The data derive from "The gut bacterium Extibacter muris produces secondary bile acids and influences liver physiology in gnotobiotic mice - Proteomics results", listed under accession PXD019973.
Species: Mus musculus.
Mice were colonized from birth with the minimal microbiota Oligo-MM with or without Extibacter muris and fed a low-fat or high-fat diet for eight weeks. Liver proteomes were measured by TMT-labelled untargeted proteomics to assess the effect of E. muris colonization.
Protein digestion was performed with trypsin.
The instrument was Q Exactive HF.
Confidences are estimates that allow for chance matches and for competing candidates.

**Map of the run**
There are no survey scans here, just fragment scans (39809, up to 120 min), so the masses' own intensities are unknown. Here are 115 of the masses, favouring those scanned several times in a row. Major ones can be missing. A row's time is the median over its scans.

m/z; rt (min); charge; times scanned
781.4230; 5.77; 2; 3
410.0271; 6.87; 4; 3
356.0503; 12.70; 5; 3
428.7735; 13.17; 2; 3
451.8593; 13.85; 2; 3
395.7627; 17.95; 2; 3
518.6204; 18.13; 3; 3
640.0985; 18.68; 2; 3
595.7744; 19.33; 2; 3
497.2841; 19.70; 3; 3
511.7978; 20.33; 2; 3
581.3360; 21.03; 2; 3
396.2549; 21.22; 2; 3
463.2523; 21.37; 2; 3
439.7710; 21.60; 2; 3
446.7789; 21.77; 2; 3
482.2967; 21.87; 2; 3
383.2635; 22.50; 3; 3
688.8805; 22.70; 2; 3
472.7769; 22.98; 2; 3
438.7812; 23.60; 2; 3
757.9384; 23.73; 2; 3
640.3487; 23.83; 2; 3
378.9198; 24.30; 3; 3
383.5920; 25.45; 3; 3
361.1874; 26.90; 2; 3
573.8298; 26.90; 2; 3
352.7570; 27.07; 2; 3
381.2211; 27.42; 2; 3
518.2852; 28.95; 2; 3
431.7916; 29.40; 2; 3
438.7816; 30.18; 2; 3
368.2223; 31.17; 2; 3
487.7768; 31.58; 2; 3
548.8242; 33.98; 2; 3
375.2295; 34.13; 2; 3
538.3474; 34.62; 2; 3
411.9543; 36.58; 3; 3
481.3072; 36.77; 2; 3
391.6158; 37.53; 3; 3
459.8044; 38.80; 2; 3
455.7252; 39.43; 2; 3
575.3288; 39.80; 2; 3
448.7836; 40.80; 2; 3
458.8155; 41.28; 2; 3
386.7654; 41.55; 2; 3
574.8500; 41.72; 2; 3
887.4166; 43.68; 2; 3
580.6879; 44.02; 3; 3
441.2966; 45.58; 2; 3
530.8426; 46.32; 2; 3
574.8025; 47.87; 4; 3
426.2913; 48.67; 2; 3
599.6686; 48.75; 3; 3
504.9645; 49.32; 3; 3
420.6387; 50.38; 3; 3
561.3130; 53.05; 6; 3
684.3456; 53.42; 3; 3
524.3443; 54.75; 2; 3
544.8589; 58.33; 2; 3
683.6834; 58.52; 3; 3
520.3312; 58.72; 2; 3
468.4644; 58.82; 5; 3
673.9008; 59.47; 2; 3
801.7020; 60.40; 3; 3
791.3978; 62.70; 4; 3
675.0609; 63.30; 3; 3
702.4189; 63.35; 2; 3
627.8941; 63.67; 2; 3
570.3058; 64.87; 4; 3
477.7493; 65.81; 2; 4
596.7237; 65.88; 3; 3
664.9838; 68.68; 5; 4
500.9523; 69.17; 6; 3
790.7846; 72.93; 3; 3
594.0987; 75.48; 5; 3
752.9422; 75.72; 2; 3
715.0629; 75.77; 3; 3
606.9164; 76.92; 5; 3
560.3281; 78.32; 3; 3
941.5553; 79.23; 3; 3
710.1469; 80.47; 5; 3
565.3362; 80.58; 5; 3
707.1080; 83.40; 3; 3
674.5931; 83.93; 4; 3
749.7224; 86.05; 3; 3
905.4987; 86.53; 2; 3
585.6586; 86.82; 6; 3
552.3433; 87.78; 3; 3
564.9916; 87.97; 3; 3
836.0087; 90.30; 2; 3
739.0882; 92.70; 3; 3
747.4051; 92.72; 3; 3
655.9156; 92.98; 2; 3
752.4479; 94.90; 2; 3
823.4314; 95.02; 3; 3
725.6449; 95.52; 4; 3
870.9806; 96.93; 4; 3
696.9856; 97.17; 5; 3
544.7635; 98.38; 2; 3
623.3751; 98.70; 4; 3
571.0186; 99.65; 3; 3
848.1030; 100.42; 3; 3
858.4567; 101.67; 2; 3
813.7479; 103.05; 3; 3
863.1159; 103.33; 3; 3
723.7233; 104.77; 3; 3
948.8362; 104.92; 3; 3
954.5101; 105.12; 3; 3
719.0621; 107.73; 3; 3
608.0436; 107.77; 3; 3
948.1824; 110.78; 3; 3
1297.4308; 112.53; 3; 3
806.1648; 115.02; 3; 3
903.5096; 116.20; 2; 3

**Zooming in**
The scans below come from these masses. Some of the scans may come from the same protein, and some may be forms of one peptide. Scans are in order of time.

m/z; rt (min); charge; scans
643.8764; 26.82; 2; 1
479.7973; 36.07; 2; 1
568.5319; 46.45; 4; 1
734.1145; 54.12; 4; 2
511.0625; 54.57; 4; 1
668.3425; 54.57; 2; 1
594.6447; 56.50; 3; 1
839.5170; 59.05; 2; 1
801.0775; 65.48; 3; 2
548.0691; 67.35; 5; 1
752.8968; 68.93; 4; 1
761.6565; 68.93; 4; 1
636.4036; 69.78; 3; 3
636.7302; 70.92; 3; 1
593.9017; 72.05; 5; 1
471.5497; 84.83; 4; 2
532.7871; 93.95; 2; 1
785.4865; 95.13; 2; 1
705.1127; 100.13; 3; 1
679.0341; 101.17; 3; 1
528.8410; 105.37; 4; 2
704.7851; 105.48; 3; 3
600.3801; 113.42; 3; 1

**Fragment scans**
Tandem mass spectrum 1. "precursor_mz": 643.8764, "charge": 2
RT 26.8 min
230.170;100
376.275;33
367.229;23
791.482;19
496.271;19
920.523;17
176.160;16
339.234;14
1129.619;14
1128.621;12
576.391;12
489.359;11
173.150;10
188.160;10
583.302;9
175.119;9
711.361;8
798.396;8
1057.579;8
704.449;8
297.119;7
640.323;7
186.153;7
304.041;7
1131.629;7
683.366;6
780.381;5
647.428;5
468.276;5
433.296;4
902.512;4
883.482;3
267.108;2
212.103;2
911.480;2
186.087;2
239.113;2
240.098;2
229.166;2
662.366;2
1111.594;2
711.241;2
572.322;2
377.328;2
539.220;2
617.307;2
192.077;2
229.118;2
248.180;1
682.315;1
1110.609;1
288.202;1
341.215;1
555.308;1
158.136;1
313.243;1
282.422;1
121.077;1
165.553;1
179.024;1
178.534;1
Ions assigned: 376.275 y1 +K(+229.16) | 489.359 y2 +I | 576.391 y3 +S | 647.428 y4 +A | 704.449 y5 +G | 791.482 y6 +S | 920.523 y7 +E | 367.229 b1 +(+229.16)-H | 496.271 b2 +E | 583.302 b3 +S | 640.323 b4 +G | 711.361 b5 +A | 798.396 b6 +S | 911.480 b7 +I | 902.512 y7-H2O | 780.381 b6-H2O | 339.234 a1 | 468.276 a2 | 555.308 a3 | 683.366 a5 | 883.482 a7 | 230.170 cleaved tag
Peptide call: (+229.16)-HESGASIK(+229.16)
Match probability: 99%
Source protein: Heterogeneous nuclear ribonucleoprotein K (Hnrnpk, P61979)

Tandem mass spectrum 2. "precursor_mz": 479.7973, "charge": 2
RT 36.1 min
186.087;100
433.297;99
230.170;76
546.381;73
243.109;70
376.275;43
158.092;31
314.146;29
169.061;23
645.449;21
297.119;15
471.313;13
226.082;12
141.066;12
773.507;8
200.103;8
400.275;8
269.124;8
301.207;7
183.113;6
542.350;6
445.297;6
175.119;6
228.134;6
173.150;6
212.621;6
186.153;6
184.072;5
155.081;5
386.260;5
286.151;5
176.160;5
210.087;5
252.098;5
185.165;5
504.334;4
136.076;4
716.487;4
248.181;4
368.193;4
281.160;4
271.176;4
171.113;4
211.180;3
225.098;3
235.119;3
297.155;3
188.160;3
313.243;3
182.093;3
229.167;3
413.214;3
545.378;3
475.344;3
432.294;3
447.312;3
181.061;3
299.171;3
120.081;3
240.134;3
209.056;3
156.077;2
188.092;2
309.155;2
Ions assigned: 376.275 y1 +K(+229.16) | 433.297 y2 +G | 546.381 y3 +I | 645.449 y4 +V | 716.487 y5 +A | 773.507 y6 +G | 186.087 b2 +NA | 243.109 b3 +G | 314.146 b4 +A | 413.214 b5 +V | 169.061 b2-NH3 | 225.098 b3-H2O | 226.082 b3-NH3 | 297.119 b4-NH3 | 158.092 a2 | 286.151 a4 | 171.113 internal-AV | 200.103 internal-AGA | 228.134 internal-GAV | 299.171 internal-AGAV | 230.170 cleaved tag
Peptide call: NAGAVIGK(+229.16)
Match probability: 99%
Source protein: Heterogeneous nuclear ribonucleoprotein K (Hnrnpk, P61979)

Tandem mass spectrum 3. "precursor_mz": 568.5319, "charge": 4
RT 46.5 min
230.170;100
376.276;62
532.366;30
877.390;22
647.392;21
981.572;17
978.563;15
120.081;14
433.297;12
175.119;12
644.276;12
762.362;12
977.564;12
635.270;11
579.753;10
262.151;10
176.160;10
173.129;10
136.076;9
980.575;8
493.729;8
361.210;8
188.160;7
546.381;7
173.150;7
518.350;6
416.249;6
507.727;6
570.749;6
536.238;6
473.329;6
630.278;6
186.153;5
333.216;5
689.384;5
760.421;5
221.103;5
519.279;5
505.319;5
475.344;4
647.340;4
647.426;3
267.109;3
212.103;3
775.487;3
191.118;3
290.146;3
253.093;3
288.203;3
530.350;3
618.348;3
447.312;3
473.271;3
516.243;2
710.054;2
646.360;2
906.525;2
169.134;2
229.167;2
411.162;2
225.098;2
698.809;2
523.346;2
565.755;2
Ions assigned: 376.276 y1 +K(+229.16) | 475.344 y2 +V | 532.366 y3 +G | 647.392 y4 +D | 416.249 b1 +(+229.16)-W | 473.271 b2 +G | 647.340 b4 +SS | 762.362 b5 +D | 877.390 b6 +D | 507.727 b7²⁺ +H | 536.238 b8²⁺ +G | 579.753 b9²⁺ +S | 644.276 b10²⁺ +E | 570.749 b9-H2O²⁺ | 635.270 b10-H2O²⁺ | 411.162 internal-HGSE | 230.170 cleaved tag
Peptide call: (+229.16)-WGSSDDHGSEHTVDGVK(+229.16)
Match probability: 99%
Source protein: Carbonic anhydrase 3 (Ca3, P16015)

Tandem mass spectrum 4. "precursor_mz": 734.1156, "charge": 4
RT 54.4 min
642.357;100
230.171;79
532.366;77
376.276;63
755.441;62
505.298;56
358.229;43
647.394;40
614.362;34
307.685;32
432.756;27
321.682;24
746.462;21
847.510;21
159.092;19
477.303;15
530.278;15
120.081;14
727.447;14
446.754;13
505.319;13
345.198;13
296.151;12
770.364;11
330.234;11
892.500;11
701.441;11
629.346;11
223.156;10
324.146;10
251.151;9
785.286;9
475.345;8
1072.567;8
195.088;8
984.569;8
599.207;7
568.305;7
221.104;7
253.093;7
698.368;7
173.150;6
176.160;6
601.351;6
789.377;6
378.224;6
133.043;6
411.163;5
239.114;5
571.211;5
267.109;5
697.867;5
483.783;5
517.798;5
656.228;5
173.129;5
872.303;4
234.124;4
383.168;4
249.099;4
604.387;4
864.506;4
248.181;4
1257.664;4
Against scan 3, this peptide measures about 662.33 Da heavier. Shared peaks include that scan's y1, y2, y3 and y4.
Ions assigned: 376.276 y1 +K(+229.16) | 475.345 y2 +V | 532.366 y3 +G | 647.394 y4 +D | 746.462 y5 +V | 847.510 y6 +T | 984.569 y7 +H | 1257.664 y10 +GSE | 697.867 y11²⁺ +H | 358.229 b1 +(+229.16)-Q | 505.298 b2 +F | 642.357 b3 +H | 321.682 b3²⁺ | 755.441 b4 +L | 378.224 b4²⁺ | 892.500 b5 +H | 446.754 b5²⁺ | 568.305 b7²⁺ +WG | 770.364 b11²⁺ | 483.783 y7-H2O²⁺ | 330.234 a1 | 477.303 a2 | 614.362 a3 | 727.447 a4 | 864.506 a5 | 195.088 internal-HG | 221.104 internal-HT-H2O | 223.156 internal-HL-CO | 239.114 internal-HT | 249.099 internal-EH-H2O | 251.151 internal-HL | 253.093 internal-DH | 267.109 internal-EH | 296.151 internal-HW-CO | 324.146 internal-HW | 411.163 internal-HGSE | 120.081 Imm-F | 159.092 Imm-W | 230.171 cleaved tag | 698.368 y11²⁺ isotope
Peptide call: (+229.16)-QFHLHWGSSDDHGSEHTVDGVK(+229.16)
Match probability: 99%
Source protein: Carbonic anhydrase 3 (Ca3, P16015)

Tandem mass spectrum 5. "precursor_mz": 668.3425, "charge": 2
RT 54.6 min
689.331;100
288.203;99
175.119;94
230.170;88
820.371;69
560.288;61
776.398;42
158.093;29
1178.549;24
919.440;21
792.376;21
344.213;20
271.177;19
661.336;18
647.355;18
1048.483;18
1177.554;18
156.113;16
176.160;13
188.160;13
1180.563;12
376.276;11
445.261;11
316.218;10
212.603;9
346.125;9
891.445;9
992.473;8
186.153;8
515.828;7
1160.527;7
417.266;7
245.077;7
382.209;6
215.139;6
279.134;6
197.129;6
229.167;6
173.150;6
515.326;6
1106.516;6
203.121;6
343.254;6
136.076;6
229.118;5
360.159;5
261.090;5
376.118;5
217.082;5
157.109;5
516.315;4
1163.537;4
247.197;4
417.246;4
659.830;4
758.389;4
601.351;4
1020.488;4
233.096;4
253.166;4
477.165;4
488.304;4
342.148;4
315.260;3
Ions assigned: 175.119 y1 +R | 288.203 y2 +L | 417.246 y3 +E | 516.315 y4 +V | 647.355 y5 +M | 776.398 y6 +E | 992.473 y8 +TD | 344.213 b1 +(+229.16)-N | 445.261 b2 +T | 560.288 b3 +D | 689.331 b4 +E | 820.371 b5 +M | 919.440 b6 +V | 1048.483 b7 +E | 157.109 y1-H2O | 158.093 y1-NH3 | 271.177 y2-NH3 | 758.389 y6-H2O | 316.218 a1 | 417.266 a2 | 661.336 a4 | 792.376 a5 | 891.445 a6 | 1020.488 a7 | 659.830 precursor-NH3²⁺ | 217.082 internal-TD | 229.118 internal-VE | 233.096 internal-EM-CO | 245.077 internal-DE | 261.090 internal-EM | 342.148 internal-EMV-H2O | 346.125 internal-TDE | 360.159 internal-EMV | 376.118 internal-DEM | 477.165 internal-TDEM | 230.170 cleaved tag
Peptide call: (+229.16)-NTDEMVELR
Match probability: 99%
Source protein: Heterogeneous nuclear ribonucleoprotein K (Hnrnpk, P61979)

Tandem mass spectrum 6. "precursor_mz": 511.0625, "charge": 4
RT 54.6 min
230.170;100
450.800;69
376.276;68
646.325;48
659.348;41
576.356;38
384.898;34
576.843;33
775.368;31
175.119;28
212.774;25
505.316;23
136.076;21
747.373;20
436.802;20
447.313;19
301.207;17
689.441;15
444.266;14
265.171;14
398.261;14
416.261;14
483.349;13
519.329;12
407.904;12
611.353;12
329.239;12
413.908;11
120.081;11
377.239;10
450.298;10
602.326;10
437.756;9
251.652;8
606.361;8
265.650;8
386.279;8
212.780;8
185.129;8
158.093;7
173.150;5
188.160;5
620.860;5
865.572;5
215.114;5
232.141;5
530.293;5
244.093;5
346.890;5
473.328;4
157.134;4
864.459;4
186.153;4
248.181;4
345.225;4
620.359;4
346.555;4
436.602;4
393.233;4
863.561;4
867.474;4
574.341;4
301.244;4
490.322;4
Ions assigned: 376.276 y1 +K(+229.16) | 505.316 y2 +E | 576.356 y3 +A | 689.441 y4 +L | 345.225 y4²⁺ | 386.279 b3²⁺ +(+229.16)-LK(+229.16)A | 450.800 b4²⁺ +E | 519.329 b5²⁺ +H | 346.555 b5³⁺ | 576.843 b6²⁺ +D | 384.898 b6³⁺ | 620.359 b7²⁺ +S | 413.908 b7³⁺ | 611.353 b7-H2O²⁺ | 230.170 cleaved tag | 346.890 b5³⁺ isotope | 620.860 b7²⁺ isotope
Peptide call: (+229.16)-LK(+229.16)AEHDSILAEK(+229.16)
Match probability: 99%
Source protein: Threonine--tRNA ligase 1, cytoplasmic (Tars1, Q9D0R2)

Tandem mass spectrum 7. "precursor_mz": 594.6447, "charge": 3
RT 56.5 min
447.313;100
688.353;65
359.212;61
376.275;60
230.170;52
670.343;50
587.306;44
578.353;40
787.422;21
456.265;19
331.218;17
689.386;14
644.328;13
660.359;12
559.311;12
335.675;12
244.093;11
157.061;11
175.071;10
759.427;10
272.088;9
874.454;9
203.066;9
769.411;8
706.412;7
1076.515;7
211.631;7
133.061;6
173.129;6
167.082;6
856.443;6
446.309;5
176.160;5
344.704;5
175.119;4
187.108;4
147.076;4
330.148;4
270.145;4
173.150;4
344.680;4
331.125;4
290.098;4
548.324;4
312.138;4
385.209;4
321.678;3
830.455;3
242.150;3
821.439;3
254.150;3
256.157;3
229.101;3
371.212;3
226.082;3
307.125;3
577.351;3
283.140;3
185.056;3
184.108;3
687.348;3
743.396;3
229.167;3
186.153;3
Ions assigned: 376.275 y1 +K(+229.16) | 447.313 y2 +A | 578.353 y3 +M | 706.412 y4 +Q | 821.439 y5 +D | 359.212 b1 +(+229.16)-E | 456.265 b2 +P | 587.306 b3 +M | 688.353 b4 +T | 787.422 b5 +V | 874.454 b6 +S | 1076.515 b8 +SD | 689.386 y4-NH3 | 670.343 b4-H2O | 769.411 b5-H2O | 856.443 b6-H2O | 331.218 a1 | 559.311 a3 | 660.359 a4 | 759.427 a5 | 147.076 internal-SS-CO | 157.061 internal-SS-H2O | 175.071 internal-SS | 185.056 internal-SD-H2O | 187.108 internal-VS | 203.066 internal-SD | 229.101 internal-PM | 244.093 internal-DQ | 272.088 internal-SSD-H2O | 290.098 internal-SSD | 312.138 internal-PMT-H2O | 330.148 internal-PMT | 331.125 internal-SDQ | 230.170 cleaved tag
Peptide call: (+229.16)-EPMTVSSDQMAK(+229.16)
Match probability: 99%
Source protein: Carbonic anhydrase 3 (Ca3, P16015)

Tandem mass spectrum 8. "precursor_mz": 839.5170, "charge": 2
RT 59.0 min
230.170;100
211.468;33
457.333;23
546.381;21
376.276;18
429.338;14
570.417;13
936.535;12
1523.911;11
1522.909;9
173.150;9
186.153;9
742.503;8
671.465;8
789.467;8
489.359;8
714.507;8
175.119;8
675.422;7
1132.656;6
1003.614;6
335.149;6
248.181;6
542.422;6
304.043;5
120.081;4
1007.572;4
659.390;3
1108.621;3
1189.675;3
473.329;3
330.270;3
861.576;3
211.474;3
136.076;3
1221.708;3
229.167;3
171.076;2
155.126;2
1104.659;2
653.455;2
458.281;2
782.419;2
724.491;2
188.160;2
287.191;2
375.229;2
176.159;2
Ions assigned: 376.276 y1 +K(+229.16) | 489.359 y2 +L | 546.381 y3 +G | 675.422 y4 +E | 789.467 y5 +N | 936.535 y6 +F | 1007.572 y7 +A | 1108.621 y8 +T | 1221.708 y9 +I | 457.333 b2 +K(+229.16)V | 570.417 b3 +I | 671.465 b4 +T | 742.503 b5 +A | 1003.614 b7 +FN | 1132.656 b8 +E | 1189.675 b9 +G | 653.455 b4-H2O | 724.491 b5-H2O | 330.270 a1 | 429.338 a2 | 542.422 a3 | 714.507 a5 | 1104.659 a8 | 120.081 Imm-F | 230.170 cleaved tag
Peptide call: K(+229.16)VITAFNEGLK(+229.16)
Match probability: 98%
Source protein: Hemoglobin subunit beta-2 (Hbb-b2, P02089) (or a close relative)

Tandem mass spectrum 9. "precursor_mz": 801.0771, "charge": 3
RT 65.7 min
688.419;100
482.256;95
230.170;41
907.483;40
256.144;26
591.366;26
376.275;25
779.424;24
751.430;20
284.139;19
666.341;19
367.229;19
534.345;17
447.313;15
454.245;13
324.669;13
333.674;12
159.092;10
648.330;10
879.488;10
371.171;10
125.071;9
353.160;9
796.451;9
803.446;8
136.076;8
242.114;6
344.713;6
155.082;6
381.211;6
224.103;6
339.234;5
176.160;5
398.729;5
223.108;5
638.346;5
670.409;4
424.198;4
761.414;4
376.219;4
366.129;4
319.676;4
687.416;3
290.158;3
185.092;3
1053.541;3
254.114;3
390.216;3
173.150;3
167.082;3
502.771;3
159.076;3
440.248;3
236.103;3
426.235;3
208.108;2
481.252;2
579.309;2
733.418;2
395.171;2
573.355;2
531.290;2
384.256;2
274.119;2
Ions assigned: 376.275 y1 +K(+229.16) | 447.313 y2 +A | 534.345 y3 +S | 591.366 y4 +G | 688.419 y5 +P | 344.713 y5²⁺ | 803.446 y6 +D | 1053.541 y8 +SY | 367.229 b1 +(+229.16)-H | 482.256 b2 +D | 579.309 b3 +P | 290.158 b3²⁺ | 666.341 b4 +S | 333.674 b4²⁺ | 779.424 b5 +L | 390.216 b5²⁺ | 907.483 b6 +Q | 454.245 b6²⁺ | 502.771 b7²⁺ +P | 573.355 y4-H2O | 670.409 y5-H2O | 648.330 b4-H2O | 324.669 b4-H2O²⁺ | 761.414 b5-H2O | 381.211 b5-H2O²⁺ | 339.234 a1 | 638.346 a4 | 751.430 a5 | 879.488 a6 | 155.082 internal-PG | 159.076 internal-SA | 167.082 internal-PS-H2O | 185.092 internal-PS | 224.103 internal-PGS-H2O | 242.114 internal-PGS | 256.144 internal-PW-CO | 274.119 internal-WS | 284.139 internal-PW | 353.160 internal-PWS-H2O | 366.129 internal-SYD | 371.171 internal-PWS | 426.235 internal-PSLQ | 136.076 Imm-Y | 159.092 Imm-W | 230.170 cleaved tag
Peptide call: (+229.16)-HDPSLQPWSASYDPGSAK(+229.16)
Match probability: 99%
Source protein: Carbonic anhydrase 3 (Ca3, P16015)

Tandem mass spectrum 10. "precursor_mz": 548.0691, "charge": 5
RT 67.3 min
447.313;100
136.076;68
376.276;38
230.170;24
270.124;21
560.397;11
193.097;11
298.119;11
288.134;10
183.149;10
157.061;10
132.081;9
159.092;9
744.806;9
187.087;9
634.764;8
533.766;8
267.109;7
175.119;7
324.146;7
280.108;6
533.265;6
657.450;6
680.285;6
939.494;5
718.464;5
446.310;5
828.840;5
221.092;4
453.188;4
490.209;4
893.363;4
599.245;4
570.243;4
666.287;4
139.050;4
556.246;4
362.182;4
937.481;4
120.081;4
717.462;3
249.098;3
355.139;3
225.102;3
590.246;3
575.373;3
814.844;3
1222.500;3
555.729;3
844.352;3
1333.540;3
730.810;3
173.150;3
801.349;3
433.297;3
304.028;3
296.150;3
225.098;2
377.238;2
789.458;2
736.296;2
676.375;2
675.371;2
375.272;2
Ions assigned: 376.276 y1 +K(+229.16) | 447.313 y2 +A | 560.397 y3 +I | 657.450 y4 +P | 298.119 b2-H2O | 355.139 b3-H2O | 599.245 b11-NH3²⁺ | 1333.540 b12-H2O | 828.840 b14-H2O²⁺ | 893.363 b15-H2O²⁺ | 288.134 a2 | 193.097 internal-GY-CO | 221.092 internal-GY | 225.098 internal-SH | 249.098 internal-HE-H2O | 267.109 internal-HE | 296.150 internal-HW-CO | 324.146 internal-HW | 453.188 internal-WHE | 590.246 internal-HWHE | 136.076 Imm-Y | 159.092 Imm-W | 230.170 cleaved tag
Peptide call: EWGYASHNGPDHWHELYPIAK(+229.16)
Match probability: 60%
Source protein: Carbonic anhydrase 3 (Ca3, P16015), if the peptide is right

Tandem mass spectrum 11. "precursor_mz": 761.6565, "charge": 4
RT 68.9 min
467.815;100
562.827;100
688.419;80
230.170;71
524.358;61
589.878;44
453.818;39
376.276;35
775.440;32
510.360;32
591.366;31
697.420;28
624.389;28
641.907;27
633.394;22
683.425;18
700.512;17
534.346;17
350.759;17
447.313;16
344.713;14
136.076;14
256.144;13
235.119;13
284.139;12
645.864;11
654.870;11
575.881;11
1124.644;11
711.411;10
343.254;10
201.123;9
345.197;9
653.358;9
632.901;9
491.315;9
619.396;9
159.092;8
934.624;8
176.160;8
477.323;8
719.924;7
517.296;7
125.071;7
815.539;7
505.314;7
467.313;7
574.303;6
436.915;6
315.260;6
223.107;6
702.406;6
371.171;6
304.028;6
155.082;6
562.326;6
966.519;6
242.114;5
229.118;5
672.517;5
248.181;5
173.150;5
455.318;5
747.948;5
Compared with scan 9, the neutral mass is about 642.39 Da heavier. Shared peaks include that scan's y1, y2, y3, y4, y5 and y5²⁺. Shifted by that mass, divided by the ion's charge: that scan's b2 to 1124.644 (b5 here), b4²⁺ to 654.870 (b7²⁺ here), b5²⁺ to 711.411 (b8²⁺ here), b6²⁺ to 775.440 (b9²⁺ here).
Ions assigned: 376.276 y1 +K(+229.16) | 447.313 y2 +A | 534.346 y3 +S | 591.366 y4 +G | 688.419 y5 +P | 344.713 y5²⁺ | 345.197 b1 +(+229.16)-D | 815.539 b3 +IK(+229.16) | 505.314 b4²⁺ +H(+57.02) | 1124.644 b5 +D | 562.827 b5²⁺ | 654.870 b7²⁺ +PS | 436.915 b7³⁺ | 711.411 b8²⁺ +L | 775.440 b9²⁺ +Q | 517.296 b9³⁺ | 645.864 b7-H2O²⁺ | 702.406 b8-H2O²⁺ | 242.114 internal-PGS | 371.171 internal-PWS | 136.076 Imm-Y | 159.092 Imm-W | 230.170 cleaved tag
Peptide call: (+229.16)-DIK(+229.16)H(+57.02)DPSLQPWSASYDPGSAK(+229.16)
Match probability: 75%
Source protein: Carbonic anhydrase 3 (Ca3, P16015), if the peptide is right

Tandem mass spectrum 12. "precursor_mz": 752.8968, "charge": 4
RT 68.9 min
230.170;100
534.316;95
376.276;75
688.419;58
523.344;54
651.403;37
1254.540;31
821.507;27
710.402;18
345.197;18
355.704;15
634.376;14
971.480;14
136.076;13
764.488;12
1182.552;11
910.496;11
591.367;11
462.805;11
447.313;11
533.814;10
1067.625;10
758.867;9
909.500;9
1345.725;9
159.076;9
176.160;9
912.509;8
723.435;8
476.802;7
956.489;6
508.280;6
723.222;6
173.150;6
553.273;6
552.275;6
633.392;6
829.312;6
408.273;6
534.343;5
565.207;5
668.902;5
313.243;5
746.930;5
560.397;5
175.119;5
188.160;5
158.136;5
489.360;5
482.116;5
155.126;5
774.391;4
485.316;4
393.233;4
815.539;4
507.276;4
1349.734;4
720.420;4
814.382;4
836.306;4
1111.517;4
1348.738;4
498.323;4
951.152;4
Compared with scan 9, this peptide measures about 607.35 Da heavier. The peaks in common include that scan's y1, y2, y3, y4 and y5.
Ions assigned: 376.276 y1 +K(+229.16) | 447.313 y2 +A | 534.343 y3 +S | 591.367 y4 +G | 688.419 y5 +P | 758.867 y12²⁺ | 971.480 y16²⁺ | 345.197 b1 +(+229.16)-D | 815.539 b3 +IK(+229.16) | 408.273 b3²⁺ | 476.802 b4²⁺ +H | 1067.625 b5 +D | 534.316 b5²⁺ | 746.930 b9²⁺ | 774.391 b16³⁺ | 814.382 y13-NH3²⁺ | 723.435 internal-IK(+229.16)HD | 136.076 Imm-Y | 230.170 cleaved tag
Peptide call: (+229.16)-DIK(+229.16)HDPSLQPWSASYDPGSAK(+229.16), carrying a sodium ion in place of a proton (+21.982 Da) at an undetermined site
Match probability: 90%
Source protein: Carbonic anhydrase 3 (Ca3, P16015)

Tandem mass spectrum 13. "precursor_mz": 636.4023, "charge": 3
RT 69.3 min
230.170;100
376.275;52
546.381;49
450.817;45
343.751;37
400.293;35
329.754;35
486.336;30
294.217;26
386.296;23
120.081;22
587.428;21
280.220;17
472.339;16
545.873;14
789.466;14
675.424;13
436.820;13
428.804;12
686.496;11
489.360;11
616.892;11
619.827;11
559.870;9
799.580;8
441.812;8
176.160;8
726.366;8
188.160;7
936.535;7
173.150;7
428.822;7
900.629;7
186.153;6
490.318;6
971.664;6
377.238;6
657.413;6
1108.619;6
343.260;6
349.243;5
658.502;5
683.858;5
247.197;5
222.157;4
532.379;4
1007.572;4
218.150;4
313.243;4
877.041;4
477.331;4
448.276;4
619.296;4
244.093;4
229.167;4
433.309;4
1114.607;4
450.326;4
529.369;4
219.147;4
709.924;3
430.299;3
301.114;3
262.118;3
Against scan 8, this peptide measures about 229.17 Da heavier. The peaks in common include scan 8's y1, y2, y3, y4, y5, y6, y7 and y8. Moved by the same mass: that scan's b2 to 686.496, b3 to 799.580, b4 to 900.629, b5 to 971.664.
Ions assigned: 376.275 y1 +K(+229.16) | 489.360 y2 +L | 546.381 y3 +G | 675.424 y4 +E | 789.466 y5 +N | 936.535 y6 +F | 1007.572 y7 +A | 1108.619 y8 +T | 587.428 b1 +(+229.16)-K(+229.16) | 294.217 b1²⁺ | 686.496 b2 +V | 343.751 b2²⁺ | 799.580 b3 +I | 400.293 b3²⁺ | 900.629 b4 +T | 450.817 b4²⁺ | 971.664 b5 +A | 486.336 b5²⁺ | 559.870 b6²⁺ +F | 616.892 b7²⁺ +N | 709.924 b9²⁺ +EG | 657.413 y4-H2O | 441.812 b4-H2O²⁺ | 477.331 b5-H2O²⁺ | 658.502 a2 | 244.093 internal-NE | 262.118 internal-FN | 301.114 internal-NEG | 120.081 Imm-F | 230.170 cleaved tag
Peptide call: (+229.16)-K(+229.16)VITAFNEGLK(+229.16)
Match probability: 99%
Source protein: Hemoglobin subunit beta-2 (Hbb-b2, P02089) (or a close relative)

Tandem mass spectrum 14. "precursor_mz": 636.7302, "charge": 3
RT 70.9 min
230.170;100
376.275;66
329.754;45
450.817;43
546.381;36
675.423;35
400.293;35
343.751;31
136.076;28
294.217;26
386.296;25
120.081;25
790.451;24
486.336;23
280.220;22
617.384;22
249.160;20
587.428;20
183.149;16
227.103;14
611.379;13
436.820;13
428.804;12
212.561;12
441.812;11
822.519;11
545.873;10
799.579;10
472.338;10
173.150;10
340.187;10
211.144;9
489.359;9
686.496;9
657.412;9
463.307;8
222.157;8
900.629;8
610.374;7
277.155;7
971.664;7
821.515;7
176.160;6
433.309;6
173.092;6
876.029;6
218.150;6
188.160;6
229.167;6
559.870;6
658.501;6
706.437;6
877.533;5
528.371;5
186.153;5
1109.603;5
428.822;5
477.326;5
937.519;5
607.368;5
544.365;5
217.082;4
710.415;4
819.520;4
Against scan 13, this peptide measures about 0.98 Da heavier. Shared peaks include that scan's b4²⁺, b5, b5²⁺, b6²⁺, y1, y2, y3 and y4. Shifted by that mass, divided by the ion's charge: scan 13's b7²⁺ to 617.384, b9²⁺ to 710.415, y5 to 790.451, y6 to 937.519, y8 to 1109.603.
Ions assigned: 376.275 y1 +K(+229.16) | 489.359 y2 +L | 546.381 y3 +G | 675.423 y4 +E | 790.451 y5 +N(+0.98) | 937.519 y6 +F | 1109.603 y8 +TA | 587.428 b1 +(+229.16)-K(+229.16) | 294.217 b1²⁺ | 686.496 b2 +V | 343.751 b2²⁺ | 799.579 b3 +I | 400.293 b3²⁺ | 900.629 b4 +T | 450.817 b4²⁺ | 971.664 b5 +A | 486.336 b5²⁺ | 559.870 b6²⁺ +F | 617.384 b7²⁺ +N(+0.98) | 710.415 b9²⁺ +EG | 528.371 y3-H2O | 657.412 y4-H2O | 441.812 b4-H2O²⁺ | 477.326 b5-H2O²⁺ | 658.501 a2 | 173.092 internal-TA | 120.081 Imm-F | 230.170 cleaved tag
Peptide call: (+229.16)-K(+229.16)VITAFN(+0.98)EGLK(+229.16)
Match probability: 99%
Source protein: Hemoglobin subunit beta-2 (Hbb-b2, P02089) (or a close relative)

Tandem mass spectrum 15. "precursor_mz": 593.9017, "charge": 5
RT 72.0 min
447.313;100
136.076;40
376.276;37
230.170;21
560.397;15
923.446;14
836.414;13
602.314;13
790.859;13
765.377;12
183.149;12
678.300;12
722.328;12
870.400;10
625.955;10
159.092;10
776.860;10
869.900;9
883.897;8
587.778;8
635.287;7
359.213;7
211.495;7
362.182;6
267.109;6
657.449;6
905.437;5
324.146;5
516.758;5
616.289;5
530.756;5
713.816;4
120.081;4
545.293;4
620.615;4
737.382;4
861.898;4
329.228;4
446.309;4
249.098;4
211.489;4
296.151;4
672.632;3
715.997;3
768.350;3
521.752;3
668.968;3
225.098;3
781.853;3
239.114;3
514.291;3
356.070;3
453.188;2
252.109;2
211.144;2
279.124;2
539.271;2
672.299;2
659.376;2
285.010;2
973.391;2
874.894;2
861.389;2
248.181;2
Ions assigned: 376.276 y1 +K(+229.16) | 447.313 y2 +A | 560.397 y3 +I | 657.449 y4 +P | 329.228 y4²⁺ | 359.213 b1 +(+229.16)-E | 545.293 b2 +W | 602.314 b3 +G | 765.377 b4 +Y | 836.414 b5 +A | 923.446 b6 +S | 530.756 b7²⁺ +H | 587.778 b8²⁺ +N | 616.289 b9²⁺ +G | 722.328 b11²⁺ +PD | 790.859 b12²⁺ +H | 883.897 b13²⁺ +W | 635.287 b14³⁺ +H | 678.300 b15³⁺ +E | 715.997 b16³⁺ +L | 905.437 b6-H2O | 521.752 b7-H2O²⁺ | 713.816 b11-NH3²⁺ | 781.853 b12-H2O²⁺ | 874.894 b13-H2O²⁺ | 737.382 a4 | 183.149 internal-PI-CO | 211.144 internal-PI | 225.098 internal-SH | 239.114 internal-HE-CO | 249.098 internal-HE-H2O | 252.109 internal-HN | 267.109 internal-HE | 296.151 internal-HW-CO | 324.146 internal-HW | 453.188 internal-WHE | 136.076 Imm-Y | 159.092 Imm-W | 230.170 cleaved tag
Peptide call: (+229.16)-EWGYASHNGPDHWHELYPIAK(+229.16)
Match probability: 99%
Source protein: Carbonic anhydrase 3 (Ca3, P16015)

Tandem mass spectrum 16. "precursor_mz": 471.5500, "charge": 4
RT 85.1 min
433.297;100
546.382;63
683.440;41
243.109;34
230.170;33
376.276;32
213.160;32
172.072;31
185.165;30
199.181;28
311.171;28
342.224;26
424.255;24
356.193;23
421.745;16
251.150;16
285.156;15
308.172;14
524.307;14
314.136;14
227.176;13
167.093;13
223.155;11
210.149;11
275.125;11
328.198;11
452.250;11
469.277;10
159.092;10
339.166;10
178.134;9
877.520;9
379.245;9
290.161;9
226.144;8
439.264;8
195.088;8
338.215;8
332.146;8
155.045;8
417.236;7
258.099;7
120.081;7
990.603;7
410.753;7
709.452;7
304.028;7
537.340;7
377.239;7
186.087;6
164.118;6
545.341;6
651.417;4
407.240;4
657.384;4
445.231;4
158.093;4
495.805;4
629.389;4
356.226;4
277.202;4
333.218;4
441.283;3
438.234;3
Ions assigned: 376.276 y1 +K(+229.16) | 433.297 y2 +G | 546.382 y3 +L | 683.440 y4 +H | 342.224 y4²⁺ | 410.753 y5²⁺ +H | 877.520 y6 +G | 439.264 y6²⁺ | 990.603 y7 +L | 495.805 y7²⁺ | 545.341 y8²⁺ +V | 651.417 y10²⁺ +VI | 227.176 b2 +LL | 469.277 b5 +GNA | 452.250 b5-NH3 | 199.181 a2 | 441.283 a5 | 243.109 internal-GNA | 285.156 internal-LGN | 308.172 internal-LGH | 332.146 internal-GHH | 356.193 internal-LGNA | 407.240 internal-VLGH | 445.231 internal-LGHH | 230.170 cleaved tag
Peptide call: LLGNAIVIVLGHHLGK(+229.16)
Match probability: 99%
Source protein: Hemoglobin subunit beta-2 (Hbb-b2, P02089) (or a close relative)

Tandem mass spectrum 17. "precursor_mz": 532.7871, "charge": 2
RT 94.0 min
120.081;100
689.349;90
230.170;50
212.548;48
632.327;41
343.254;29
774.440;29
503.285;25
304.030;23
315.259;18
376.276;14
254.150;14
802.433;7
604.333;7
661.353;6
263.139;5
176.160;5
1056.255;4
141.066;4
Ions assigned: 263.139 y2 +FP | 343.254 b1 +(+229.16)-I | 503.285 b2 +C(+57.02) | 632.327 b3 +E | 689.349 b4 +G | 802.433 b5 +L | 315.259 a1 | 604.333 a3 | 661.353 a4 | 774.440 a5 | 120.081 Imm-F | 230.170 cleaved tag
Peptide call: (+229.16)-IC(+57.02)EGLFP
Match probability: 99%
Source protein: Phosphomannomutase 2 (Pmm2, Q9Z2M7)

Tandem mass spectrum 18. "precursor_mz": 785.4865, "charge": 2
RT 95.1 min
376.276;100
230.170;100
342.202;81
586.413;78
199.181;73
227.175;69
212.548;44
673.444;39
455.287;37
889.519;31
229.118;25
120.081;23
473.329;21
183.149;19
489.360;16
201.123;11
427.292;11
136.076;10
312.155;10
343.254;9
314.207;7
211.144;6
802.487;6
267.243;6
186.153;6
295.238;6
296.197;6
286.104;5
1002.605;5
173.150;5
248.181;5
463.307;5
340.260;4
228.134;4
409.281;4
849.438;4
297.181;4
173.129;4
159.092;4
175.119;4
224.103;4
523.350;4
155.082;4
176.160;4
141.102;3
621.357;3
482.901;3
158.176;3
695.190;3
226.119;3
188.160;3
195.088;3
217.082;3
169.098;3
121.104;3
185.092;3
Ions assigned: 376.276 y1 +K(+229.16) | 489.360 y2 +I | 586.413 y3 +P | 673.444 y4 +S | 802.487 y5 +E | 889.519 y6 +S | 1002.605 y7 +I | 227.175 b2 +II | 340.260 b3 +L | 455.287 b4 +D | 199.181 a2 | 427.292 a4 | 173.129 internal-IS-CO | 183.149 internal-PI-CO | 185.092 internal-SP | 201.123 internal-IS | 211.144 internal-PI | 217.082 internal-SE | 229.118 internal-LD | 296.197 internal-LIS-H2O | 314.207 internal-LIS | 342.202 internal-ILD | 230.170 cleaved tag
Peptide call: IILDLISESPIK(+229.16)
Match probability: 99%
Source protein: Heterogeneous nuclear ribonucleoprotein K (Hnrnpk, P61979)

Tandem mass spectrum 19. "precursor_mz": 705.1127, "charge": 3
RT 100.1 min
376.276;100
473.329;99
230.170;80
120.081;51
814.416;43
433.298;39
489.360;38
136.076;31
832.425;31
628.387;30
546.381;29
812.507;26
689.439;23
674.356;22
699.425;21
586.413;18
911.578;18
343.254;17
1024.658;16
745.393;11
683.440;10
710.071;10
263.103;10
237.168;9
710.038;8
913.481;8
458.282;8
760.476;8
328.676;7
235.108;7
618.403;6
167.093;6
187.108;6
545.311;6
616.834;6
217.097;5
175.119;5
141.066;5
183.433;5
Compared with scan 16, the neutral mass is about 230.15 Da heavier. The peaks in common include scan 16's y1, y2, y3 and y4. Moved by the same mass: scan 16's b5 to 699.425.
Ions assigned: 376.276 y1 +K(+229.16) | 433.298 y2 +G | 546.381 y3 +L | 683.440 y4 +H | 343.254 b1 +(+229.16)-L | 628.387 b4 +LGN(+0.98) | 699.425 b5 +A | 812.507 b6 +I | 911.578 b7 +V | 1024.658 b8 +I | 230.170 cleaved tag
Peptide call: (+229.16)-LLGN(+0.98)AIVIVLGHHLGK(+229.16)
Match probability: 95%
Source protein: Hemoglobin subunit beta-2 (Hbb-b2, P02089) (or a close relative)

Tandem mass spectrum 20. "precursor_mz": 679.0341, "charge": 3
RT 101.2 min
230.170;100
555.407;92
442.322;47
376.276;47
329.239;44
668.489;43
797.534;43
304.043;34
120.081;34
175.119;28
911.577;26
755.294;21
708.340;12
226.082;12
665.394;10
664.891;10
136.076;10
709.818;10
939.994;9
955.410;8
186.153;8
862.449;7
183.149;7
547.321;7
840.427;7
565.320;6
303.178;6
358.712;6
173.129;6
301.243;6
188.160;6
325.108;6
Ions assigned: none made
Peptide call: no confident match

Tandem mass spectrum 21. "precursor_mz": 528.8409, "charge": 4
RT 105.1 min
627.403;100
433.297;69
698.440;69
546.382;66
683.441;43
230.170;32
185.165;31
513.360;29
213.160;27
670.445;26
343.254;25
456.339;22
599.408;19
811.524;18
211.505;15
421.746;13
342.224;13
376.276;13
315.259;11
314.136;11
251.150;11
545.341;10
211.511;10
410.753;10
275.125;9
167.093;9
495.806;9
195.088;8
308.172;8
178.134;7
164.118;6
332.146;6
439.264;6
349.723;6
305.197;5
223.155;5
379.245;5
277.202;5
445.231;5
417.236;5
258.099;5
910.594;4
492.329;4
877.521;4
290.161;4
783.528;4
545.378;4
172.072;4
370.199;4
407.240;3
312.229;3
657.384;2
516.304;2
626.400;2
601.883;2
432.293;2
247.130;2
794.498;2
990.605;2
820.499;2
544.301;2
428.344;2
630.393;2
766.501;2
Relative to scan 16, this peptide measures about 229.16 Da heavier. Recurring here: scan 16's y4, y4²⁺, y5²⁺, y6, y6²⁺, y7, y7²⁺ and y8²⁺. Shifted by that mass: scan 16's b2 to 456.339, b5 to 698.440.
Ions assigned: 376.276 y1 +K(+229.16) | 433.297 y2 +G | 546.382 y3 +L | 683.441 y4 +H | 342.224 y4²⁺ | 820.499 y5 +H | 410.753 y5²⁺ | 877.521 y6 +G | 439.264 y6²⁺ | 990.605 y7 +L | 495.806 y7²⁺ | 545.341 y8²⁺ +V | 601.883 y9²⁺ +I | 343.254 b1 +(+229.16)-L | 456.339 b2 +L | 513.360 b3 +G | 627.403 b4 +N | 698.440 b5 +A | 811.524 b6 +I | 910.594 b7 +V | 794.498 b6-NH3 | 315.259 a1 | 428.344 a2 | 599.408 a4 | 670.445 a5 | 783.528 a6 | 167.093 internal-GH-CO | 172.072 internal-GN | 185.165 internal-IV-CO | 195.088 internal-GH | 213.160 internal-IV | 223.155 internal-HL-CO | 247.130 internal-HH-CO | 251.150 internal-HL | 275.125 internal-HH | 308.172 internal-LGH | 312.229 internal-VIV | 332.146 internal-GHH | 407.240 internal-VLGH | 445.231 internal-LGHH | 230.170 cleaved tag
Peptide call: (+229.16)-LLGNAIVIVLGHHLGK(+229.16)
Match probability: 99%
Source protein: Hemoglobin subunit beta-2 (Hbb-b2, P02089) (or a close relative)

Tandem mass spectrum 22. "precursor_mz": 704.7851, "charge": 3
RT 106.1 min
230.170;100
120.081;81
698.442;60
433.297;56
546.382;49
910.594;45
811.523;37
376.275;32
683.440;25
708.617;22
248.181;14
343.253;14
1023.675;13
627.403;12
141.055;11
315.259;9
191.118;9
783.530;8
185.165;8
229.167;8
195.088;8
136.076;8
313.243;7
The same neutral mass as scan 21, at another charge. Shared peaks include that scan's b4, b5, b6, b7, y1, y2, y3 and y4.
Ions assigned: 376.275 y1 +K(+229.16) | 433.297 y2 +G | 546.382 y3 +L | 683.440 y4 +H | 343.253 b1 +(+229.16)-L | 627.403 b4 +LGN | 698.442 b5 +A | 811.523 b6 +I | 910.594 b7 +V | 1023.675 b8 +I | 315.259 a1 | 783.530 a6 | 195.088 internal-GH | 230.170 cleaved tag
Peptide call: (+229.16)-LLGNAIVIVLGHHLGK(+229.16)
Match probability: 99%
Source protein: Hemoglobin subunit beta-2 (Hbb-b2, P02089) (or a close relative)

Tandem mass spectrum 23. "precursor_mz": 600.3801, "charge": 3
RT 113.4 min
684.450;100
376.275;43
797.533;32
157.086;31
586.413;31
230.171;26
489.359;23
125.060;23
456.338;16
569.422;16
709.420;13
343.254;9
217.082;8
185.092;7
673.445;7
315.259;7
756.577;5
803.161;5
Compared with scan 18, this peptide measures about 229.16 Da heavier. Shared peaks include that scan's y1, y2, y3 and y4. Shifted by that mass: scan 18's b2 to 456.338, b3 to 569.422, b4 to 684.450.
Ions assigned: 376.275 y1 +K(+229.16) | 489.359 y2 +I | 586.413 y3 +P | 673.445 y4 +S | 343.254 b1 +(+229.16)-I | 456.338 b2 +I | 569.422 b3 +L | 684.450 b4 +D | 797.533 b5 +L | 315.259 a1 | 185.092 internal-SP | 217.082 internal-SE | 230.171 cleaved tag
Peptide call: (+229.16)-IILDLISESPIK(+229.16)
Match probability: 99%
Source protein: Heterogeneous nuclear ribonucleoprotein K (Hnrnpk, P61979)

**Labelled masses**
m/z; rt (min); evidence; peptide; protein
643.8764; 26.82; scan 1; (+229.16)-HESGASIK(+229.16); Hnrnpk
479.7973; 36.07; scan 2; NAGAVIGK(+229.16); Hnrnpk
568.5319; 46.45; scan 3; (+229.16)-WGSSDDHGSEHTVDGVK(+229.16); Ca3
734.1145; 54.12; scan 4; (+229.16)-QFHLHWGSSDDHGSEHTVDGVK(+229.16); Ca3
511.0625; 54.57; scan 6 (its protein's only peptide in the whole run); (+229.16)-LK(+229.16)AEHDSILAEK(+229.16); Tars1 (rests on one peptide)
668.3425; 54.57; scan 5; (+229.16)-NTDEMVELR; Hnrnpk
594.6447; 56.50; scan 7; (+229.16)-EPMTVSSDQMAK(+229.16); Ca3
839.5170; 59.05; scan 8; K(+229.16)VITAFNEGLK(+229.16); Hbb-b2 (or a close relative)
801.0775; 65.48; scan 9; (+229.16)-HDPSLQPWSASYDPGSAK(+229.16); Ca3
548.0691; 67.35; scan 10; EWGYASHNGPDHWHELYPIAK(+229.16) (uncertain); Ca3, if the peptide is right
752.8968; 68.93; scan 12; (+229.16)-DIK(+229.16)HDPSLQPWSASYDPGSAK(+229.16) plus a sodium ion in place of a proton (+21.982 Da), site not determined; Ca3
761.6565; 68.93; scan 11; (+229.16)-DIK(+229.16)H(+57.02)DPSLQPWSASYDPGSAK(+229.16) (uncertain); Ca3, if the peptide is right
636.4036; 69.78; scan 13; (+229.16)-K(+229.16)VITAFNEGLK(+229.16); Hbb-b2 (or a close relative)
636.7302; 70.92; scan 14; (+229.16)-K(+229.16)VITAFN(+0.98)EGLK(+229.16); Hbb-b2 (or a close relative)
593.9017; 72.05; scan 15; (+229.16)-EWGYASHNGPDHWHELYPIAK(+229.16); Ca3
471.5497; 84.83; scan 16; LLGNAIVIVLGHHLGK(+229.16); Hbb-b2 (or a close relative)
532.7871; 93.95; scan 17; (+229.16)-IC(+57.02)EGLFP; Pmm2
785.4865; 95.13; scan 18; IILDLISESPIK(+229.16); Hnrnpk
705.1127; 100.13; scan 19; (+229.16)-LLGN(+0.98)AIVIVLGHHLGK(+229.16); Hbb-b2 (or a close relative)
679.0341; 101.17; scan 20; not assigned; -
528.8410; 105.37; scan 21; (+229.16)-LLGNAIVIVLGHHLGK(+229.16); Hbb-b2 (or a close relative)
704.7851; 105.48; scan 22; (+229.16)-LLGNAIVIVLGHHLGK(+229.16); Hbb-b2 (or a close relative)
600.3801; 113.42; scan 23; (+229.16)-IILDLISESPIK(+229.16); Hnrnpk

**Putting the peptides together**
- Scans 1, 2, 5, 18 and 23: 4 peptides of Heterogeneous nuclear ribonucleoprotein K (Hnrnpk, P61979). These scans cover residues 38-46, 53-60, 208-219 and 415-422 of its 463 residues.
- Scans 3, 4, 7, 9, 12 and 15: 6 peptides of Carbonic anhydrase 3 (Ca3, P16015). These scans cover residues 4-24, 37-57, 92-113 and 213-224 of its 260 residues. Scans 10 and 11 may belong here too.
- Scans 8, 13, 14, 16, 19, 21 and 22: 2 peptides of Hemoglobin subunit beta-2 (Hbb-b2, P02089). These scans cover residues 67-77 and 106-121 of its 147 residues.